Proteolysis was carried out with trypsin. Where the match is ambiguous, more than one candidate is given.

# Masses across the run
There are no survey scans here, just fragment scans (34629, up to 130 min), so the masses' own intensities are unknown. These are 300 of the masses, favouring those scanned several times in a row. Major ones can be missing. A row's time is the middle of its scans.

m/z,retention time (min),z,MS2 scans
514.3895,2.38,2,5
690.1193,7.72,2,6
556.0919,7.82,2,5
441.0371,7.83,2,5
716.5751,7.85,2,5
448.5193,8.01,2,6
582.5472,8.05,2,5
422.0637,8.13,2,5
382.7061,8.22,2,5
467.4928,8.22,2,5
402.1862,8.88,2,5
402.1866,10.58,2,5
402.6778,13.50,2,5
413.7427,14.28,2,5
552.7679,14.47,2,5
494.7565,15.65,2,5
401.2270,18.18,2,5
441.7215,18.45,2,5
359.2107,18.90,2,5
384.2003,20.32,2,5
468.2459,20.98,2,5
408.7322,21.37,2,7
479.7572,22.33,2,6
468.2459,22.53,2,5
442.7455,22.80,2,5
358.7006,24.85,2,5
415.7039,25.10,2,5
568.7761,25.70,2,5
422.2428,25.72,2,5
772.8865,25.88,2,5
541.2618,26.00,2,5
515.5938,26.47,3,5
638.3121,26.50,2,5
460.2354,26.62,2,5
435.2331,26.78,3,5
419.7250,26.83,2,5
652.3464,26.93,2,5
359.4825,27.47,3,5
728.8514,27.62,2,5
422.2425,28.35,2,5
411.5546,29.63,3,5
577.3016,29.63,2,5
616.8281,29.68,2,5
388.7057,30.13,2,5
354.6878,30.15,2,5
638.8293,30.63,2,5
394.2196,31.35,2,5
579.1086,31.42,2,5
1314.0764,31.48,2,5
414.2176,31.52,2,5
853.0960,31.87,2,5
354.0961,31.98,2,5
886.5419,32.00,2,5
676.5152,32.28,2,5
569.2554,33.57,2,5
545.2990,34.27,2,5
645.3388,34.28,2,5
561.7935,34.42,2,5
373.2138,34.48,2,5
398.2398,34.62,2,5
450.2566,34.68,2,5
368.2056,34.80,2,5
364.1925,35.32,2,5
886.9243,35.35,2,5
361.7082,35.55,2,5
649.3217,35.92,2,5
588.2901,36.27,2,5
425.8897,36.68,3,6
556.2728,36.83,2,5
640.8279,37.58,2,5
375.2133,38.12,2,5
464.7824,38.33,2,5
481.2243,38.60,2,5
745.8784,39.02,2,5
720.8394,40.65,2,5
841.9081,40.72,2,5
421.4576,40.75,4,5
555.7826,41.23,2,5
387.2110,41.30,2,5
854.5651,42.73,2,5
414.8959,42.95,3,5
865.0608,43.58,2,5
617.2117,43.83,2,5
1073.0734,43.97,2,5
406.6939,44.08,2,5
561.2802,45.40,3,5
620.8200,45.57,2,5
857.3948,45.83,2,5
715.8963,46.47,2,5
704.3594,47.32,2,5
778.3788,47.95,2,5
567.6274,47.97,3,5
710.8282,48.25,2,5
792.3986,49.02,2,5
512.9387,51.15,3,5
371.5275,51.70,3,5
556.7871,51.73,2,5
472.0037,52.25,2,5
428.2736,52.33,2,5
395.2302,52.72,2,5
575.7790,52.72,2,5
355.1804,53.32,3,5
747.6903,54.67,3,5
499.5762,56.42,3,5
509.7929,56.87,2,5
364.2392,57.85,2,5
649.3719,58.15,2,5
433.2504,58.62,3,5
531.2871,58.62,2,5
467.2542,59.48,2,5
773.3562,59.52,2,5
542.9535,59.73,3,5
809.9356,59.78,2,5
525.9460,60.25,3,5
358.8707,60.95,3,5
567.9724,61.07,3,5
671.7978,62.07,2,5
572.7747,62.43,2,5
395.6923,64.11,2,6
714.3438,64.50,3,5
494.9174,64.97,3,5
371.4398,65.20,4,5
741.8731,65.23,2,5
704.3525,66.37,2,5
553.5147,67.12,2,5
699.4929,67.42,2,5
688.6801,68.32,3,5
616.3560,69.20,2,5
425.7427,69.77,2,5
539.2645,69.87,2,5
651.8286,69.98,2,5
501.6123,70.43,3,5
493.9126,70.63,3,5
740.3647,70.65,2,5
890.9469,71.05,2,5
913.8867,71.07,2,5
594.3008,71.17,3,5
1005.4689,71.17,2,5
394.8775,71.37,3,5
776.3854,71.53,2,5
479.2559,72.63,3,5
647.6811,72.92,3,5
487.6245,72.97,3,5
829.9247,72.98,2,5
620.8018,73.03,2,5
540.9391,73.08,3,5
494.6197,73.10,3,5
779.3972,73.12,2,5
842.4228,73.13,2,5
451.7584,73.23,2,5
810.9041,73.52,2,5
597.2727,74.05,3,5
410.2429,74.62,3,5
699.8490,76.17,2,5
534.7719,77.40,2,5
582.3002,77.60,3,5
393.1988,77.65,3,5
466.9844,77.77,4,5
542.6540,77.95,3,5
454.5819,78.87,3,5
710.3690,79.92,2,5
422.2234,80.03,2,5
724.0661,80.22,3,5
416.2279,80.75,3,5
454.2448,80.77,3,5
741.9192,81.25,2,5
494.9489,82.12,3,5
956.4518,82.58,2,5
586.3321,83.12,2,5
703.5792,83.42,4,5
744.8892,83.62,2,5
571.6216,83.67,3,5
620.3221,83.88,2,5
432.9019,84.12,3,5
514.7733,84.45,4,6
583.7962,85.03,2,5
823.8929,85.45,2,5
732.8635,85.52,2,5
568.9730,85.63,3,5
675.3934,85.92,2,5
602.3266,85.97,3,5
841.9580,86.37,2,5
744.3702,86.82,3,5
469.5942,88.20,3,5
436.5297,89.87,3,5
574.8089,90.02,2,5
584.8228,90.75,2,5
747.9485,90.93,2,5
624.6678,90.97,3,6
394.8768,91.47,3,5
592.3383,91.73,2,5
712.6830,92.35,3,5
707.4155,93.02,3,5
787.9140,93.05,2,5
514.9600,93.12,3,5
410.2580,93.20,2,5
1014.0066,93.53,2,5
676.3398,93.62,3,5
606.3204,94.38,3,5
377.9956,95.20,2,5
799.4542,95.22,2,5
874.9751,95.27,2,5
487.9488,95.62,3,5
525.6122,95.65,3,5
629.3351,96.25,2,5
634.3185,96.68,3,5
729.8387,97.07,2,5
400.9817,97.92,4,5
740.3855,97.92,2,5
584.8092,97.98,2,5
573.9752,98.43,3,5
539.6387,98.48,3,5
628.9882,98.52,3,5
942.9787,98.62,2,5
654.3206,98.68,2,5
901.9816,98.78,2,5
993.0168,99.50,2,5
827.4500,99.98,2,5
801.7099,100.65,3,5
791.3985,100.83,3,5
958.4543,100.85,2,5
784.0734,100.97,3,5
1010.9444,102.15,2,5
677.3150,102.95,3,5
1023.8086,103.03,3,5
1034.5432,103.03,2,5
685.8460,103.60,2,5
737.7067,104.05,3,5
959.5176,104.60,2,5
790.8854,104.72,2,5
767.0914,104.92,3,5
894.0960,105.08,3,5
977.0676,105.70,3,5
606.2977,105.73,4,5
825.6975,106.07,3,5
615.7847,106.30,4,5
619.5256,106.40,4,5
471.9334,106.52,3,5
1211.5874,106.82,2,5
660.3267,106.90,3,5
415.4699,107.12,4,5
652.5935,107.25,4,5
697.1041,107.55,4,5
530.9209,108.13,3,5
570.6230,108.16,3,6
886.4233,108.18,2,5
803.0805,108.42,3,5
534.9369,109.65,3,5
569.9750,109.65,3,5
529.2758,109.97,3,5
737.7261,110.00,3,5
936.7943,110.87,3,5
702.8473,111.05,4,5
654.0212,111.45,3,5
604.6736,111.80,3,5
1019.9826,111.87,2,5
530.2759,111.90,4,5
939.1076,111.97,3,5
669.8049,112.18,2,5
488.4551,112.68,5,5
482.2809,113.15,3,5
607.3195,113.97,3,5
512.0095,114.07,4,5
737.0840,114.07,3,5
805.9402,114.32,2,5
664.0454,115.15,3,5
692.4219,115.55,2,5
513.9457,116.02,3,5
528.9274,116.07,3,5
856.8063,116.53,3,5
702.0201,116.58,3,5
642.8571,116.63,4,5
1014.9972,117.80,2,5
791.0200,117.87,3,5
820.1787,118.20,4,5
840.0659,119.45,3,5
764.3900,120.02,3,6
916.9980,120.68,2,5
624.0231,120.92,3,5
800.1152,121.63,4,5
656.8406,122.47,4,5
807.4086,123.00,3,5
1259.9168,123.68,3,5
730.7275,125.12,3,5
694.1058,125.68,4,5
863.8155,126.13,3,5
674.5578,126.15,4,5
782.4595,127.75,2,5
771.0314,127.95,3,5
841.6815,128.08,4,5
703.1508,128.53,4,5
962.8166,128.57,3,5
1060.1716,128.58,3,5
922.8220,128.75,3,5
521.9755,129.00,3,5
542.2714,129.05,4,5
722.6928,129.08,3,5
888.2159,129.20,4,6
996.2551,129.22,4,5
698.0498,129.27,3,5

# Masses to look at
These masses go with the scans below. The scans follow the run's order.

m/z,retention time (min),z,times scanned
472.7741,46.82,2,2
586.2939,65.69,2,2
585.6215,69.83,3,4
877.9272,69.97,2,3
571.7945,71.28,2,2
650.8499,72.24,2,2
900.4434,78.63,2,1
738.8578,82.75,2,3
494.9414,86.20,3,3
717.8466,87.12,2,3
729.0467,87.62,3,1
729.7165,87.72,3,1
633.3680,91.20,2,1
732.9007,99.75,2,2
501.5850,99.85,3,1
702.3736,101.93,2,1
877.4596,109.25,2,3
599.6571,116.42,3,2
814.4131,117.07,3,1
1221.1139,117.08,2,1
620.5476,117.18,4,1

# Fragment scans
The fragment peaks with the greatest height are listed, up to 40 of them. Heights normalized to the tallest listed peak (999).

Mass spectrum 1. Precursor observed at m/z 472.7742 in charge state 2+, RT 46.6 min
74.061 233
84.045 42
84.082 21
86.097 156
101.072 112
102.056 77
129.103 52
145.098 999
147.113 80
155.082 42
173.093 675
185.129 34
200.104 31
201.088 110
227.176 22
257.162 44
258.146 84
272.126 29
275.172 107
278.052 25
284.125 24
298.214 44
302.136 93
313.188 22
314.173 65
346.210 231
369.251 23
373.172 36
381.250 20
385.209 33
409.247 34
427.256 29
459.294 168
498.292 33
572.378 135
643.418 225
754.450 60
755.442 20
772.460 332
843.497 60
Top candidate: TAEALLAQK
How sure: confident, 99%
Explained peaks: 145.098 (a2), 173.093 (b2), 772.460 (y7), 74.061 (a1), 346.210 (y3), 643.418 (y6), 459.294 (y4), 86.097 (imm(L/I)), 572.378 (y5), 101.072 (imm(Q)), 201.088 (int(AE)), 275.172 (y2), 302.136 (b3), 258.146 (y2-NH3), 147.113 (y1), 102.056 (imm(E)), 314.173 (int(EAL)), 843.497 (y8), 754.450 (y7-H2O), 129.103 (y1-H2O), 257.162 (y2-H2O), 298.214 (int(ALL)), 155.082 (b2-H2O), 84.045 (imm(E-H2O)), 373.172 (b4), 185.129 (int(AL)), 385.209 (int(AEAL)), 200.104 (int(AQ)), 272.126 (int(AEA)), 427.256 (int(EALL)), 284.125 (b3-H2O), 369.251 (int(ALLA)), 227.176 (int(LL)), 313.188 (int(LAQ)), 84.082 (imm(K-NH3))

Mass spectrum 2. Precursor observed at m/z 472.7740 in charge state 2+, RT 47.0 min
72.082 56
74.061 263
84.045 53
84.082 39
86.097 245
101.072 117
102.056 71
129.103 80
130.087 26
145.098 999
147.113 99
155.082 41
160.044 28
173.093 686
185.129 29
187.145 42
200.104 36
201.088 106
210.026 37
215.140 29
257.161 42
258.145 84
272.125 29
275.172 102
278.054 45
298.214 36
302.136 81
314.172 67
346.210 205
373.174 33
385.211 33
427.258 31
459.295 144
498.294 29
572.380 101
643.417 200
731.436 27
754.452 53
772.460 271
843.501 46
Same precursor as scan 1 and at about the same time. The peaks in common include scan 1's y1, y2, y3, y4, y5, y6, y7 and y8.
Top candidate: TAEALLAQK
How sure: confident, 99%
Explained peaks: 145.098 (a2), 173.093 (b2), 772.460 (y7), 74.061 (a1), 86.097 (imm(L/I)), 346.210 (y3), 643.417 (y6), 459.295 (y4), 101.072 (imm(Q)), 201.088 (int(AE)), 275.172 (y2), 572.380 (y5), 147.113 (y1), 258.145 (y2-NH3), 302.136 (b3), 129.103 (y1-H2O), 102.056 (imm(E)), 314.172 (int(EAL)), 84.045 (imm(E-H2O)), 754.452 (y7-H2O), 843.501 (y8), 257.161 (y2-H2O), 155.082 (b2-H2O), 84.082 (imm(K-NH3)), 298.214 (int(ALL)), 200.104 (int(AQ)), 373.174 (b4), 385.211 (int(AEAL)), 427.258 (int(EALL)), 272.125 (int(AEA)), 185.129 (int(AL)), 130.087 (y1-NH3)

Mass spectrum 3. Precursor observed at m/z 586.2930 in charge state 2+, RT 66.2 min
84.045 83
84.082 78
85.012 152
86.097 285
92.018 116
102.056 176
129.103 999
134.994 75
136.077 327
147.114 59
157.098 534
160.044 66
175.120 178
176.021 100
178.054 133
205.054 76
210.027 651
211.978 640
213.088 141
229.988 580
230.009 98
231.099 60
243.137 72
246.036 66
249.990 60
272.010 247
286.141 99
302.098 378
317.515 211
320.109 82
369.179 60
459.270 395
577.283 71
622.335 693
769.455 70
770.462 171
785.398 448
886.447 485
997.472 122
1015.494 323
Top candidate: GVETYYGNIR
How sure: confident, 99%
Explained peaks: 129.103 (a2), 622.335 (y5), 157.098 (b2), 886.447 (y7), 785.398 (y6), 459.270 (y4), 136.077 (imm(Y)), 1015.494 (y8), 86.097 (imm(L/I)), 175.120 (y1), 102.056 (imm(E)), 213.088 (int(ET-H2O)), 997.472 (b9), 286.141 (b3), 84.045 (imm(E-H2O)), 231.099 (int(ET)), 369.179 (b4-H2O)

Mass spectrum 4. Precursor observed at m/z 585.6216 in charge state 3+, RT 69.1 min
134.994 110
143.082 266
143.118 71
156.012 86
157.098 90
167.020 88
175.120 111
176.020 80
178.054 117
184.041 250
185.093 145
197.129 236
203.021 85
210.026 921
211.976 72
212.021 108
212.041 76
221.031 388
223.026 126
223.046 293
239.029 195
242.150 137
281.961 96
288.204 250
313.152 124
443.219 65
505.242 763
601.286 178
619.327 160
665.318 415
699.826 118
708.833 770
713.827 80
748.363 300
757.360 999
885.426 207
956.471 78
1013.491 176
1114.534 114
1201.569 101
Top candidate: AAVPSGASTGAHEAMELR
How sure: confident, 99%
Explained peaks: 757.360 (y15++), 708.833 (y14++), 505.242 (y15+++), 665.318 (y13++), 748.363 (y6), 143.082 (b2), 288.204 (y2), 197.129 (int(VP)), 885.426 (y7), 601.286 (y11++), 1013.491 (y9), 619.327 (y5), 185.093 (int(PS)), 242.150 (b3), 313.152 (int(PSGA)), 699.826 (y14-H2O++), 1114.534 (y10), 175.120 (y1), 1201.569 (y11), 157.098 (int(PS-CO)), 956.471 (y8), 443.219 (y7++)

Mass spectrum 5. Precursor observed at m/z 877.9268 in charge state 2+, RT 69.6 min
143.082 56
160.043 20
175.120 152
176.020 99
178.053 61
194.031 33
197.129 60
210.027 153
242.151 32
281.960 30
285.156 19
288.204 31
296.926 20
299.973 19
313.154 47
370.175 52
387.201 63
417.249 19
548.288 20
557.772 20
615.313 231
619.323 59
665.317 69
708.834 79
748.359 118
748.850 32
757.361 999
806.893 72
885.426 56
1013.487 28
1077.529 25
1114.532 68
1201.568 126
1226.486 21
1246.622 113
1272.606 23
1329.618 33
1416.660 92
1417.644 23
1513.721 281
The same neutral mass as scan 4, at another charge and at about the same time. Recurring here: that scan's y5, y7, y9, y10, y11, y13++, y14++ and y15++.
Top candidate: AAVPSGASTGAHEAMELR
How sure: confident, 99%
Explained peaks: 757.361 (y15++), 1513.721 (y15), 175.120 (y1), 1201.568 (y11), 1416.660 (y14), 708.834 (y14++), 806.893 (y16++), 665.317 (y13++), 1114.532 (y10), 197.129 (int(VP)), 619.323 (y5), 885.426 (y7), 143.082 (b2), 313.154 (int(PSGA)), 1329.618 (y13), 748.850 (y15-NH3++), 242.151 (b3), 288.204 (y2), 1013.487 (y9), 1272.606 (y12), 548.288 (y4), 557.772 (y10++), 417.249 (y3)

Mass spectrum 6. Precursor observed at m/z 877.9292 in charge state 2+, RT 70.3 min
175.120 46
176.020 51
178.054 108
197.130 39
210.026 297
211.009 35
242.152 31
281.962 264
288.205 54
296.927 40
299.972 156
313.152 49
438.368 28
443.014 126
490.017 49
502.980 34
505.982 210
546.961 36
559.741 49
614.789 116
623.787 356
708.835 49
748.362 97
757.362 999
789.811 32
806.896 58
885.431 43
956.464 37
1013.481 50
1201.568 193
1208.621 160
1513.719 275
Same neutral mass as scan 4, in a different charge state. Recurring here: that scan's y1, y2, y7, y8, y9, y11, y14++ and y15++.
Top candidate: AAVPSGASTGAHEAMELR
How sure: confident, 99%
Explained peaks: 757.362 (y15++), 1513.719 (y15), 1201.568 (y11), 806.896 (y16++), 288.205 (y2), 1013.481 (y9), 313.152 (int(PSGA)), 708.835 (y14++), 175.120 (y1), 885.431 (y7), 197.130 (int(VP)), 956.464 (y8), 242.152 (b3)

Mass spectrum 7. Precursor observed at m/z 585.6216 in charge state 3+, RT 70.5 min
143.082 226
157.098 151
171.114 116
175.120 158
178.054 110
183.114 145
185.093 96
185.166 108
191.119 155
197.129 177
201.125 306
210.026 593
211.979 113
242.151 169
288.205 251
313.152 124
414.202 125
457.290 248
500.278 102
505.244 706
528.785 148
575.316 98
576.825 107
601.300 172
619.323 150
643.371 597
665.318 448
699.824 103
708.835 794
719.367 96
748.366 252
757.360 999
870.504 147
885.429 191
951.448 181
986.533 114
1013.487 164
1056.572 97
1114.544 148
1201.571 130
The same precursor as scan 4. Recurring here: that scan's y7, y9, y10, y11, y13++, y14++, y15++ and y15+++.
Top candidate: AAVPSGASTGAHEAMELR
How sure: confident, 99%
Explained peaks: 757.360 (y15++), 708.835 (y14++), 505.244 (y15+++), 665.318 (y13++), 748.366 (y6), 288.205 (y2), 143.082 (b2), 885.429 (y7), 197.129 (int(VP)), 242.151 (b3), 1013.487 (y9), 175.120 (y1), 157.098 (int(PS-CO)), 619.323 (y5), 1114.544 (y10), 1201.571 (y11), 313.152 (int(PSGA)), 171.114 (int(AV)), 699.824 (y14-H2O++), 185.093 (int(PS))

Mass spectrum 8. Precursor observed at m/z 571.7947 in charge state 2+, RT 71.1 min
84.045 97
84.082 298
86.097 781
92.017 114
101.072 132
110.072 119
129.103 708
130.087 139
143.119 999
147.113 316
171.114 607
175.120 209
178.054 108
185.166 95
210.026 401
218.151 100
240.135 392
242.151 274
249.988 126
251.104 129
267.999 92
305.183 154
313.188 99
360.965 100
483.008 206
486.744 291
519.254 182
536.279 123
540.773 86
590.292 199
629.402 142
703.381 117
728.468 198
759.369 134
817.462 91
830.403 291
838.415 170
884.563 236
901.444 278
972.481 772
Top candidate: GIAALDYYTR
How sure: tentative, 50%
Explained peaks: 143.119 (a2), 86.097 (imm(L/I)), 972.481 (y8), 171.114 (b2), 830.403 (y6), 486.744 (y8++), 901.444 (y7), 242.151 (b3), 175.120 (y1), 313.188 (b4)

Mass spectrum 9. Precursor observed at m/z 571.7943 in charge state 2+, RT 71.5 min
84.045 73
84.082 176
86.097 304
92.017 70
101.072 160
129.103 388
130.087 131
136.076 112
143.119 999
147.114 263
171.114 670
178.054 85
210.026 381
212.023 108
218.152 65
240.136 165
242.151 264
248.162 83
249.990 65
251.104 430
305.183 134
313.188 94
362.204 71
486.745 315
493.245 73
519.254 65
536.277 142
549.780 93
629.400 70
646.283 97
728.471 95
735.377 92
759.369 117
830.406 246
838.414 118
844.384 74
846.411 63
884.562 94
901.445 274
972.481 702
Top candidate: GIAALDYYTR
How sure: doubtful, 25%
Explained peaks: 143.119 (a2), 972.481 (y8), 171.114 (b2), 486.745 (y8++), 86.097 (imm(L/I)), 901.445 (y7), 242.151 (b3), 830.406 (y6), 136.076 (imm(Y)), 313.188 (b4)

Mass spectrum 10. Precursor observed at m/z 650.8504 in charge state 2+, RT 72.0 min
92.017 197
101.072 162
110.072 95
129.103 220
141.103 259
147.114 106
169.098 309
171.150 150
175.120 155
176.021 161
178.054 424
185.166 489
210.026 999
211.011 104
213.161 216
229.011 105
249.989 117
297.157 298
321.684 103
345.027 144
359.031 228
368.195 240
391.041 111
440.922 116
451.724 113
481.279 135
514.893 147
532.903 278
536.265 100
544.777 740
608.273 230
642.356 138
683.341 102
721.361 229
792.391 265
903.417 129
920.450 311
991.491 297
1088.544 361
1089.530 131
Top candidate: LVPAQAISDMQK
How sure: confident, 98%
Explained peaks: 544.777 (y10++), 185.166 (a2), 1088.544 (y10), 920.450 (y8), 297.157 (int(PAQ)), 991.491 (y9), 792.391 (y7), 368.195 (int(PAQA)), 608.273 (y5), 721.361 (y6), 129.103 (y1-H2O), 213.161 (b2), 101.072 (imm(Q)), 481.279 (int(PAQAI)), 903.417 (y8-NH3), 451.724 (y8-H2O++), 147.114 (y1), 536.265 (y10-NH3++)

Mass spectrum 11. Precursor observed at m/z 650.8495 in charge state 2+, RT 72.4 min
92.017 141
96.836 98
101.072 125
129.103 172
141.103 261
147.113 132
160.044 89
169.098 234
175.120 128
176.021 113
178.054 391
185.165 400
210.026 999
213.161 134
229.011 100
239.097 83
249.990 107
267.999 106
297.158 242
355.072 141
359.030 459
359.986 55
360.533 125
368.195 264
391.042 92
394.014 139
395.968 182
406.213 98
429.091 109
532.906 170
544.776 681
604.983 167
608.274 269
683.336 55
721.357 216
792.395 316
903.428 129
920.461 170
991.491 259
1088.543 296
Same precursor as scan 10 and at about the same time. Recurring here: scan 10's y1, y5, y6, y7, y8, y9, y10 and y10++.
Top candidate: LVPAQAISDMQK
How sure: confident, 99%
Explained peaks: 544.776 (y10++), 185.165 (a2), 792.395 (y7), 1088.543 (y10), 608.274 (y5), 368.195 (int(PAQA)), 991.491 (y9), 297.158 (int(PAQ)), 721.357 (y6), 129.103 (y1-H2O), 920.461 (y8), 213.161 (b2), 147.113 (y1), 903.428 (y8-NH3), 101.072 (imm(Q)), 406.213 (y3)

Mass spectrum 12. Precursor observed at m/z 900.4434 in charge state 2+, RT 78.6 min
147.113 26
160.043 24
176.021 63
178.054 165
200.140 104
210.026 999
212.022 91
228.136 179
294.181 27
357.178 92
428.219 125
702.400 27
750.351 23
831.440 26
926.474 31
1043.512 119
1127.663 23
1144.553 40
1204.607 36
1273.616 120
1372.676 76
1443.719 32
Top candidate: NLEAVETPDEHTAVFK
How sure: confident, 99%
Explained peaks: 228.136 (b2), 428.219 (b4), 1273.616 (y11), 1043.512 (y9), 200.140 (a2), 357.178 (b3), 1372.676 (y12), 1144.553 (y10), 1443.719 (y13), 702.400 (y6), 294.181 (y2), 831.440 (y7), 147.113 (y1)

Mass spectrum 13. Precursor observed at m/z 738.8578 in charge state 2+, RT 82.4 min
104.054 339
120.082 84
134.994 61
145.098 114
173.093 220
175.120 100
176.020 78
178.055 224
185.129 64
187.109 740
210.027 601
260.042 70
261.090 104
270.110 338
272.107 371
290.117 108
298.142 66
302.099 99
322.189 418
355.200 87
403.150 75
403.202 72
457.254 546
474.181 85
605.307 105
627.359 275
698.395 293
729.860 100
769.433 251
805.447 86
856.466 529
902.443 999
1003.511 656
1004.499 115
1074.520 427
Top candidate: TADDAFSAAGLPGQR
How sure: confident, 99%
Explained peaks: 457.254 (y4), 856.466 (y9), 270.110 (b3-H2O), 698.395 (y7), 627.359 (y6), 769.433 (y8), 173.093 (b2), 145.098 (a2), 175.120 (y1), 729.860 (p-H2O++), 302.099 (int(ADD)), 474.181 (b5), 120.082 (imm(F)), 403.150 (b4)
Apparently also in the isolation window: ASMLATPAEPADFR [z=2] - 290.117 (b3), 322.189 (y2), 403.202 (b4), 605.307 (y5), 902.443 (y8), 1074.520 (y10)

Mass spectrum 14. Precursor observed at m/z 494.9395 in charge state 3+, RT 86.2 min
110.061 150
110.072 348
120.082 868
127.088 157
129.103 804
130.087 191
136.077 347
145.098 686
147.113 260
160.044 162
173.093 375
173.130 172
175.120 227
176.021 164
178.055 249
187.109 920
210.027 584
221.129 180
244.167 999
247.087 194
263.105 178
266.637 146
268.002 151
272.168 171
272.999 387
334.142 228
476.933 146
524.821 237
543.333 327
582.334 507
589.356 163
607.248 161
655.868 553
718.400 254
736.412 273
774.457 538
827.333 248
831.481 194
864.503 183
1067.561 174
Top candidate: ATFDALKNQLHPK
How sure: confident, 99%
Explained peaks: 244.167 (y2), 120.082 (imm(F)), 129.103 (y1-H2O), 145.098 (a2), 655.868 (y11++), 582.334 (y10++), 173.093 (b2), 110.072 (imm(H)), 736.412 (y6), 147.113 (y1), 524.821 (y9++), 334.142 (int(FDA)), 130.087 (y1-NH3), 864.503 (y7), 263.105 (int(FD))

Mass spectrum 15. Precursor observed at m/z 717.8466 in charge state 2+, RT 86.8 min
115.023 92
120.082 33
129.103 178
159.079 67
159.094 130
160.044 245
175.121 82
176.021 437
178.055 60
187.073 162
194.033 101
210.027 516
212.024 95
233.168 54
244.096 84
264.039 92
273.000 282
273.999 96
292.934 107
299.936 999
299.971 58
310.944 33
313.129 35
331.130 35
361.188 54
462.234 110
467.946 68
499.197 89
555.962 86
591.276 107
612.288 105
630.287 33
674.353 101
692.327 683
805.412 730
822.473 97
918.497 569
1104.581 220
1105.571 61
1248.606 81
Top candidate: GEGSWLITETGER
How sure: confident, 99%
Explained peaks: 805.412 (y7), 692.327 (y6), 918.497 (y8), 1104.581 (y9), 187.073 (b2), 159.094 (imm(W)), 462.234 (y4), 591.276 (y5), 612.288 (b6-H2O), 499.197 (b5-H2O), 244.096 (b3), 175.121 (y1), 159.079 (a2), 361.188 (y3), 331.130 (b4), 630.287 (b6)

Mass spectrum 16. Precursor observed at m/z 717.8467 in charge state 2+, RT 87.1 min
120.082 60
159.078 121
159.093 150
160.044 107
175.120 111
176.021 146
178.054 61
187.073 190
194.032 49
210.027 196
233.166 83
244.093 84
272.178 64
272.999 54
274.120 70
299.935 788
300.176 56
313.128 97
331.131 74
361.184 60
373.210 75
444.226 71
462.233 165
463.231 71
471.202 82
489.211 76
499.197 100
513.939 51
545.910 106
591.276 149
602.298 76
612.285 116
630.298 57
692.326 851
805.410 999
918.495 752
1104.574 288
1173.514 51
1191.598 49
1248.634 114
The same precursor as scan 15 and at about the same time. The peaks in common include scan 15's y1, y3, y4, y5, y6, y7, y8 and y9.
Top candidate: GEGSWLITETGER
How sure: confident, 99%
Explained peaks: 805.410 (y7), 692.326 (y6), 918.495 (y8), 1104.574 (y9), 187.073 (b2), 462.233 (y4), 159.093 (imm(W)), 591.276 (y5), 159.078 (a2), 612.285 (b6-H2O), 1248.634 (y11), 175.120 (y1), 499.197 (b5-H2O), 244.093 (b3), 602.298 (a6), 331.131 (b4), 444.226 (y4-H2O), 274.120 (int(SW)), 361.184 (y3), 630.298 (b6), 1191.598 (y10)

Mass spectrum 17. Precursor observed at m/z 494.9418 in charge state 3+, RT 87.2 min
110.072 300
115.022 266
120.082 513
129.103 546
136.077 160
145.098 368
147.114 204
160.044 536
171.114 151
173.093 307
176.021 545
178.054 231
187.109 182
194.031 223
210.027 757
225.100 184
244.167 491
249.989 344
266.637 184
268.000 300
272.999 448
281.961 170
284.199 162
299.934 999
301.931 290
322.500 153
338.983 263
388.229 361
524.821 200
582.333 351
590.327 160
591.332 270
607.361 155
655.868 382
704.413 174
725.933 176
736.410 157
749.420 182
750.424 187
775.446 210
The same precursor as scan 14. Shared peaks include scan 14's b2, y1, y2, y6, y9++, y10++ and y11++.
Top candidate: ATFDALKNQLHPK
How sure: confident, 99%
Explained peaks: 129.103 (y1-H2O), 120.082 (imm(F)), 244.167 (y2), 655.868 (y11++), 145.098 (a2), 582.333 (y10++), 173.093 (b2), 110.072 (imm(H)), 147.114 (y1), 524.821 (y9++), 736.410 (y6)

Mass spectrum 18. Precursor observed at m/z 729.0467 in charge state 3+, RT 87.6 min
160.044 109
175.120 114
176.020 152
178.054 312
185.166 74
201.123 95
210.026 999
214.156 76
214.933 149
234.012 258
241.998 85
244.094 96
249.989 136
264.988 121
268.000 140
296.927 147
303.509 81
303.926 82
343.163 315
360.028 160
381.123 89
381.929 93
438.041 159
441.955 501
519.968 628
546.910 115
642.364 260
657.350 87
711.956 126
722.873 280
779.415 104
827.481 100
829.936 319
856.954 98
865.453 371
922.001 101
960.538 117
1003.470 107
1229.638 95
Top candidate: VDQIATLMTQEQGKPIGEAR
How sure: fairly confident, 90%
Explained peaks: 865.453 (y16++), 829.936 (y15++), 343.163 (b3), 722.873 (y13++), 642.364 (y6), 175.120 (y1), 779.415 (y14++), 922.001 (y17++), 827.481 (y8), 657.350 (y12++)

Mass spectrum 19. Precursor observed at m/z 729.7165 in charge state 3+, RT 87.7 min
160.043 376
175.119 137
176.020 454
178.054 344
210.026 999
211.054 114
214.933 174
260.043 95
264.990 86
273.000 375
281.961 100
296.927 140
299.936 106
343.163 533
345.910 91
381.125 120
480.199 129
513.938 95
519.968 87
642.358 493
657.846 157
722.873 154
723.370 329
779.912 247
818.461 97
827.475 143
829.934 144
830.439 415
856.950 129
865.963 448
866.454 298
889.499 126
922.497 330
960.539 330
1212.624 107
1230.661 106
Top candidate: VDQIATLMTQEQGKPIGEAR isolated at M+2
How sure: fairly confident, 90%
Explained peaks: 343.163 (b3), 642.358 (y6), 830.439 (y15++ isotope), 723.370 (p-NH3+++), 722.873 (y13++), 829.934 (y15++), 827.475 (y8), 175.119 (y1)

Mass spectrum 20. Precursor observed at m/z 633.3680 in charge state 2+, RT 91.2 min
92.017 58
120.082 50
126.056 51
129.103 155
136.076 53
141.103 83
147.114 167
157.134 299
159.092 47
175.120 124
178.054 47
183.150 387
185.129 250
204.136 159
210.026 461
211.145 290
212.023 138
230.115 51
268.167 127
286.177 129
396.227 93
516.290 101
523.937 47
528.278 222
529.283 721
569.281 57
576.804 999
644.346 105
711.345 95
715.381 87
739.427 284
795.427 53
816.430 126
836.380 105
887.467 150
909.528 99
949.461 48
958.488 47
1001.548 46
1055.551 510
Top candidate: ALTAGLPIPPGMK
How sure: confident, 99%
Explained peaks: 529.283 (y5), 157.134 (a2), 739.427 (y7), 185.129 (b2), 147.114 (y1), 129.103 (y1-H2O), 286.177 (b3), 268.167 (b3-H2O), 909.528 (y9), 396.227 (b5-H2O), 230.115 (int(TAG))

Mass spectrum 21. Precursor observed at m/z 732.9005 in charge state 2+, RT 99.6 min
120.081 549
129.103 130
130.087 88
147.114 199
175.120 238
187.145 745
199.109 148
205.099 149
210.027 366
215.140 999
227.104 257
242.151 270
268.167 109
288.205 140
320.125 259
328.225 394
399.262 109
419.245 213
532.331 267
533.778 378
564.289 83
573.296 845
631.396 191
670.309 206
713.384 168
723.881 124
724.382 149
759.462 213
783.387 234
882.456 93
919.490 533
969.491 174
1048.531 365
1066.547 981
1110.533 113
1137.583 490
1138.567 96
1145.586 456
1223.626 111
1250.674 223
Top candidate: TLIAPSVLSSDFSK
How sure: confident, 99%
Explained peaks: 215.140 (b2), 1066.547 (y10), 187.145 (a2), 120.081 (imm(F)), 1137.583 (y11), 328.225 (b3), 533.778 (y10++), 1048.531 (y10-H2O), 783.387 (y7), 1250.674 (y12), 670.309 (y6), 147.114 (y1), 969.491 (y9), 724.382 (p-NH3++), 129.103 (y1-H2O), 399.262 (b4), 882.456 (y8), 130.087 (y1-NH3)
Apparently also in the isolation window: FGDPEC[Carbamidomethyl]QVLMLR [z=2] - 175.120 (y1), 205.099 (b2), 288.205 (y2), 320.125 (b3), 419.245 (y3), 532.331 (y4), 631.396 (y5), 759.462 (y6), 919.490 (y7), 1145.586 (y9)

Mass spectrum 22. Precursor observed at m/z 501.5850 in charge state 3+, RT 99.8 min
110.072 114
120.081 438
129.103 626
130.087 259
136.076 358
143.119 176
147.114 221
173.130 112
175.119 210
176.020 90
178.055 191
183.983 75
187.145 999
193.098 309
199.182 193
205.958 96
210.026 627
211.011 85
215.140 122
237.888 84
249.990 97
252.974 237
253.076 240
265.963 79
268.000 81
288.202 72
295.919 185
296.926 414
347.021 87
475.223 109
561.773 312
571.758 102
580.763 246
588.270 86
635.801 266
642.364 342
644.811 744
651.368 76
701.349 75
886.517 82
Top candidate: TLIAPSVLSSDFSK with a calcium ion in place of two protons (+37.947 Da); the site is not settled
How sure: tentative, 40%
Explained peaks: 187.145 (a2), 644.811 (y12++), 129.103 (y1-H2O), 120.081 (imm(F)), 635.801 (y12-H2O++), 130.087 (y1-NH3), 147.114 (y1), 215.140 (b2), 588.270 (y11++), 701.349 (y13++)

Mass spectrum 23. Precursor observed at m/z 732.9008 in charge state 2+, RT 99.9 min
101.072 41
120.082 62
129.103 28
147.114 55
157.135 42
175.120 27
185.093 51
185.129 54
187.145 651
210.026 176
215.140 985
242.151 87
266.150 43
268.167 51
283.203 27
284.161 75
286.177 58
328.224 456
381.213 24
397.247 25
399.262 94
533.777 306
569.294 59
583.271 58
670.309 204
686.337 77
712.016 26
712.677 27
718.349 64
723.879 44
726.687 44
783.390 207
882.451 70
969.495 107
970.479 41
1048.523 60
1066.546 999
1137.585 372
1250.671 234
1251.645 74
Same precursor as scan 21 and at about the same time. The peaks in common include scan 21's y6, y7, y8, y9, y10, y10++, y11 and y12.
Top candidate: TLIAPSVLSSDFSK
How sure: confident, 99%
Explained peaks: 1066.546 (y10), 215.140 (b2), 187.145 (a2), 328.224 (b3), 1137.585 (y11), 533.777 (y10++), 1250.671 (y12), 783.390 (y7), 670.309 (y6), 969.495 (y9), 399.262 (b4), 284.161 (int(PSV)), 882.451 (y8), 120.082 (imm(F)), 1048.523 (y10-H2O), 569.294 (y11++), 583.271 (y5), 147.114 (y1), 185.129 (int(IA)), 185.093 (int(PS)), 266.150 (int(PSV-H2O)), 157.135 (int(IA-CO)), 129.103 (y1-H2O), 397.247 (int(PSVL)), 381.213 (y3)

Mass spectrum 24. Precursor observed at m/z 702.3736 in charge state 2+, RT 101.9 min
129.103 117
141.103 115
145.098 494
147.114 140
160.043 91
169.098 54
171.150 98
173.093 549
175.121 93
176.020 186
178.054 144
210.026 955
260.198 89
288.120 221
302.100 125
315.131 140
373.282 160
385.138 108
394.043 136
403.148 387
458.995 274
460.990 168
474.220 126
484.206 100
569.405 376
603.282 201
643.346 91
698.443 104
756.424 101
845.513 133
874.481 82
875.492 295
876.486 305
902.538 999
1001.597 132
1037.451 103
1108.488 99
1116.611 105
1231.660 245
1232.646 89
Top candidate: TADDVGFEPVLLK
How sure: confident, 99%
Explained peaks: 902.538 (y8), 173.093 (b2), 145.098 (a2), 403.148 (b4), 569.405 (y5), 1231.660 (y11), 288.120 (b3), 373.282 (y3), 147.114 (y1), 845.513 (y7), 1001.597 (y9), 302.100 (int(ADD)), 129.103 (y1-H2O), 385.138 (b4-H2O), 698.443 (y6), 484.206 (b5-H2O), 643.346 (y12-NH3++), 260.198 (y2)

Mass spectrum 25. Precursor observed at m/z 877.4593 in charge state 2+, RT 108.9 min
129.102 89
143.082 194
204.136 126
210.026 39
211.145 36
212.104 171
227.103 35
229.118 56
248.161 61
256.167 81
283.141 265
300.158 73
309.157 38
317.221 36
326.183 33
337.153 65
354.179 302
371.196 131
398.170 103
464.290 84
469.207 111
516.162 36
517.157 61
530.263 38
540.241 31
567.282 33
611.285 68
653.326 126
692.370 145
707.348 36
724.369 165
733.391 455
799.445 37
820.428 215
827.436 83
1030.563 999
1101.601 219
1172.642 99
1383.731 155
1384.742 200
Top candidate: AALDPNAAPLSPGDFIGK
How sure: confident, 99%
Explained peaks: 1030.563 (y10), 733.391 (y7), 354.179 (int(PNAA)), 283.141 (int(PNA)), 1101.601 (y11), 820.428 (y8), 1384.742 (y14 isotope), 143.082 (b2), 212.104 (int(PN)), 724.369 (b8), 1383.731 (y14), 692.370 (y14++), 371.196 (b4), 204.136 (y2), 653.326 (b7), 398.170 (int(DPNA)), 1172.642 (y12), 129.102 (y1-H2O), 464.290 (y4), 256.167 (b3), 300.158 (int(ALD)), 229.118 (int(LD)), 530.263 (int(PGDFI)), 317.221 (y3), 211.145 (int(PL)), 707.348 (b8-NH3), 567.282 (int(PLSPGD))

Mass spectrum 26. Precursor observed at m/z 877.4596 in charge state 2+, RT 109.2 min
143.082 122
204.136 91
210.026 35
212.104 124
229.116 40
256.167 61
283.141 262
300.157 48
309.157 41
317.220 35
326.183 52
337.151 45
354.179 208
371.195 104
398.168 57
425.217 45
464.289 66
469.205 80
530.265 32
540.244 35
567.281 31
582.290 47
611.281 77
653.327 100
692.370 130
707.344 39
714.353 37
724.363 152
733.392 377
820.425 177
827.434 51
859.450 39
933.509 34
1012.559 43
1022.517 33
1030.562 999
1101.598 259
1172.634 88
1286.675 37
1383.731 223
The same precursor as scan 25 and at about the same time. Recurring here: scan 25's y4, y7, y8, y10, y11, y12, y14 and y14++.
Top candidate: AALDPNAAPLSPGDFIGK
How sure: confident, 99%
Explained peaks: 1030.562 (y10), 733.392 (y7), 283.141 (int(PNA)), 1101.598 (y11), 1383.731 (y14), 354.179 (int(PNAA)), 820.425 (y8), 724.363 (b8), 692.370 (y14++), 212.104 (int(PN)), 143.082 (b2), 371.195 (b4), 653.327 (b7), 204.136 (y2), 1172.634 (y12), 464.289 (y4), 256.167 (b3), 398.168 (int(DPNA)), 300.157 (int(ALD)), 582.290 (b6), 1012.559 (y10-H2O), 707.344 (b8-NH3), 1286.675 (y13), 317.220 (y3), 933.509 (y9), 530.265 (int(PGDFI)), 567.281 (int(PLSPGD))

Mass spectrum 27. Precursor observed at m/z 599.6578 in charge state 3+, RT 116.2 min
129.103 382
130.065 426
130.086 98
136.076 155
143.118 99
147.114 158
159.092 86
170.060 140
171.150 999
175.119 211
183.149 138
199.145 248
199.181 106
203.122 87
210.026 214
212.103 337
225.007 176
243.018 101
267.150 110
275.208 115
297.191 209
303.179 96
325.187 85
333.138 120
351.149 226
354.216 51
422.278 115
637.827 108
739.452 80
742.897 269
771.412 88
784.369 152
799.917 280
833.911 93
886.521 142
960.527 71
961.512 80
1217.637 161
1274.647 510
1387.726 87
Top candidate: VVGGPLGSEDFGFIFKK
How sure: confident, 99%
Explained peaks: 171.150 (a2), 1274.647 (y11), 129.103 (y1-H2O), 212.103 (int(GGP)), 799.917 (y15++), 742.897 (y13++), 199.145 (b2), 147.114 (y1), 886.521 (y7), 275.208 (y2), 422.278 (y3), 637.827 (y11++), 130.086 (y1-NH3), 771.412 (y14++), 1387.726 (y12), 325.187 (int(GGPL)), 739.452 (y6)

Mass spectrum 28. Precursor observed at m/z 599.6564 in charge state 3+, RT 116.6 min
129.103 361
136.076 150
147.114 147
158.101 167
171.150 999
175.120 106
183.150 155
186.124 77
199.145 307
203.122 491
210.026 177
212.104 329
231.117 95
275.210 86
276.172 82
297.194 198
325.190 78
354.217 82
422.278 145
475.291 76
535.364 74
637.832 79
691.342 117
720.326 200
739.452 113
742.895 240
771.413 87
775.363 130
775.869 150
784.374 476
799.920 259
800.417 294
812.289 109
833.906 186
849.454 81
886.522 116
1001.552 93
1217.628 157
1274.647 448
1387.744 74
Same precursor as scan 27 and at about the same time. The peaks in common include that scan's y6, y7, y11, y11++, y12, y13++, y14++ and y15++.
Top candidate: VVGGPLGSEDFGFIFKK
How sure: confident, 99%
Explained peaks: 171.150 (a2), 1274.647 (y11), 129.103 (y1-H2O), 212.104 (int(GGP)), 199.145 (b2), 800.417 (y15++ isotope), 799.920 (y15++), 742.895 (y13++), 1217.628 (y10), 147.114 (y1), 422.278 (y3), 886.522 (y7), 739.452 (y6), 1001.552 (y8), 771.413 (y14++), 275.210 (y2), 276.172 (int(FK)), 849.454 (y16++), 637.832 (y11++), 325.190 (int(GGPL)), 1387.744 (y12), 535.364 (y4)

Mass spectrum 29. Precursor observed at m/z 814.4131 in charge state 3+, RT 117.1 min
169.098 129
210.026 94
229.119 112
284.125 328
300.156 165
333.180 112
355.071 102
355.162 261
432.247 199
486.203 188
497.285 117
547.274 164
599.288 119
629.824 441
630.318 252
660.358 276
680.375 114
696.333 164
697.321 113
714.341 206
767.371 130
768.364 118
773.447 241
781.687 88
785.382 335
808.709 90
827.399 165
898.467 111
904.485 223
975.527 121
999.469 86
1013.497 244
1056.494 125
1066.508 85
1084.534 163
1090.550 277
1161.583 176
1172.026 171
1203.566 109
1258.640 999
Top candidate: AGAANETVAIDAVPADAMILDVGEK
How sure: confident, 99%
Explained peaks: 1258.640 (y12), 629.824 (y12++), 785.382 (b9), 284.125 (int(PAD)), 1090.550 (y10), 660.358 (y6), 355.162 (int(PADA)), 1013.497 (b11), 773.447 (y7), 904.485 (y8), 714.341 (b8), 432.247 (y4), 486.203 (int(PADAM)), 1161.583 (y11), 300.156 (int(AID)), 547.274 (y5), 696.333 (b8-H2O), 1084.534 (b12), 767.371 (b9-H2O), 169.098 (int(PA)), 975.527 (y9), 599.288 (int(PADAMI)), 697.321 (b8-NH3), 229.119 (int(ID)), 333.180 (y3), 898.467 (b10)

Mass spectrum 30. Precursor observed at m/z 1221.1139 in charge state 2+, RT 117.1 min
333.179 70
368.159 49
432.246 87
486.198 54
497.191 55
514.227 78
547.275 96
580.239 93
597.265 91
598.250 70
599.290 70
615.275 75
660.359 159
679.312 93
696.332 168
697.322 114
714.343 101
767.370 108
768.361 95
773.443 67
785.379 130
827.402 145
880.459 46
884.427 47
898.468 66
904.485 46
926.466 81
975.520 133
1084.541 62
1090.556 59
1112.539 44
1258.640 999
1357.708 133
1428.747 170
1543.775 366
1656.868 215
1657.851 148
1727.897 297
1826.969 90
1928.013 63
The same neutral mass as scan 29, at another charge and at about the same time. Recurring here: scan 29's y4, y5, y6, y7, y8, y9, y10 and y12.
Top candidate: AGAANETVAIDAVPADAMILDVGEK
How sure: confident, 99%
Explained peaks: 1258.640 (y12), 1543.775 (y15), 1727.897 (y17), 1656.868 (y16), 1428.747 (y14), 696.332 (b8-H2O), 660.359 (y6), 975.520 (y9), 1357.708 (y13), 785.379 (b9), 697.322 (b8-NH3), 767.370 (b9-H2O), 714.343 (b8), 547.275 (y5), 768.361 (b9-NH3), 597.265 (b7-H2O), 1826.969 (y18), 432.246 (y4), 514.227 (b6), 615.275 (b7), 598.250 (b7-NH3), 333.179 (y3), 599.290 (int(PADAMI)), 773.443 (y7), 898.468 (b10), 1928.013 (y19), 1084.541 (b12), 1090.556 (y10), 368.159 (b5-NH3), 880.459 (b10-H2O), 904.485 (y8)

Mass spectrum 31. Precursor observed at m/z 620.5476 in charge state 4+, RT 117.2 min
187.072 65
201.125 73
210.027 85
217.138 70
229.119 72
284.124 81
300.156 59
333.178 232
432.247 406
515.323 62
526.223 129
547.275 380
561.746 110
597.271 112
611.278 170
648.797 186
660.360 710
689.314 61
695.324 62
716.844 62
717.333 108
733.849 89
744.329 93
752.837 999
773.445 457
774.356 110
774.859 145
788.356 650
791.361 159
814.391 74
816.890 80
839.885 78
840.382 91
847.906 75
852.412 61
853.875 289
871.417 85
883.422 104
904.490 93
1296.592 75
Top candidate: none found

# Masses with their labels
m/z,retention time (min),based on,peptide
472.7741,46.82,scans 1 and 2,TAEALLAQK
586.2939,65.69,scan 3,GVETYYGNIR
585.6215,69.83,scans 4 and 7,AAVPSGASTGAHEAMELR
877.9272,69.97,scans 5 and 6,AAVPSGASTGAHEAMELR
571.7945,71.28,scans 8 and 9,GIAALDYYTR (uncertain)
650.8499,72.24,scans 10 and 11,LVPAQAISDMQK
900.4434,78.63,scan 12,NLEAVETPDEHTAVFK
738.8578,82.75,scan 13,TADDAFSAAGLPGQR
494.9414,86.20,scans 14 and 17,ATFDALKNQLHPK
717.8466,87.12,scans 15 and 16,GEGSWLITETGER
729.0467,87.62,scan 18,VDQIATLMTQEQGKPIGEAR
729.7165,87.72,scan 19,VDQIATLMTQEQGKPIGEAR isolated at M+2
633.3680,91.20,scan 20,ALTAGLPIPPGMK
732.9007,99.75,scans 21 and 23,TLIAPSVLSSDFSK
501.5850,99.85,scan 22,"TLIAPSVLSSDFSK plus a calcium ion in place of two protons (+37.947 Da), site not determined (only a guess)"
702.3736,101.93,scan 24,TADDVGFEPVLLK
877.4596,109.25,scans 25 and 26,AALDPNAAPLSPGDFIGK
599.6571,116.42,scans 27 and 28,VVGGPLGSEDFGFIFKK
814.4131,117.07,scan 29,AGAANETVAIDAVPADAMILDVGEK
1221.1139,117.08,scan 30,AGAANETVAIDAVPADAMILDVGEK
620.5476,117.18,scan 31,no label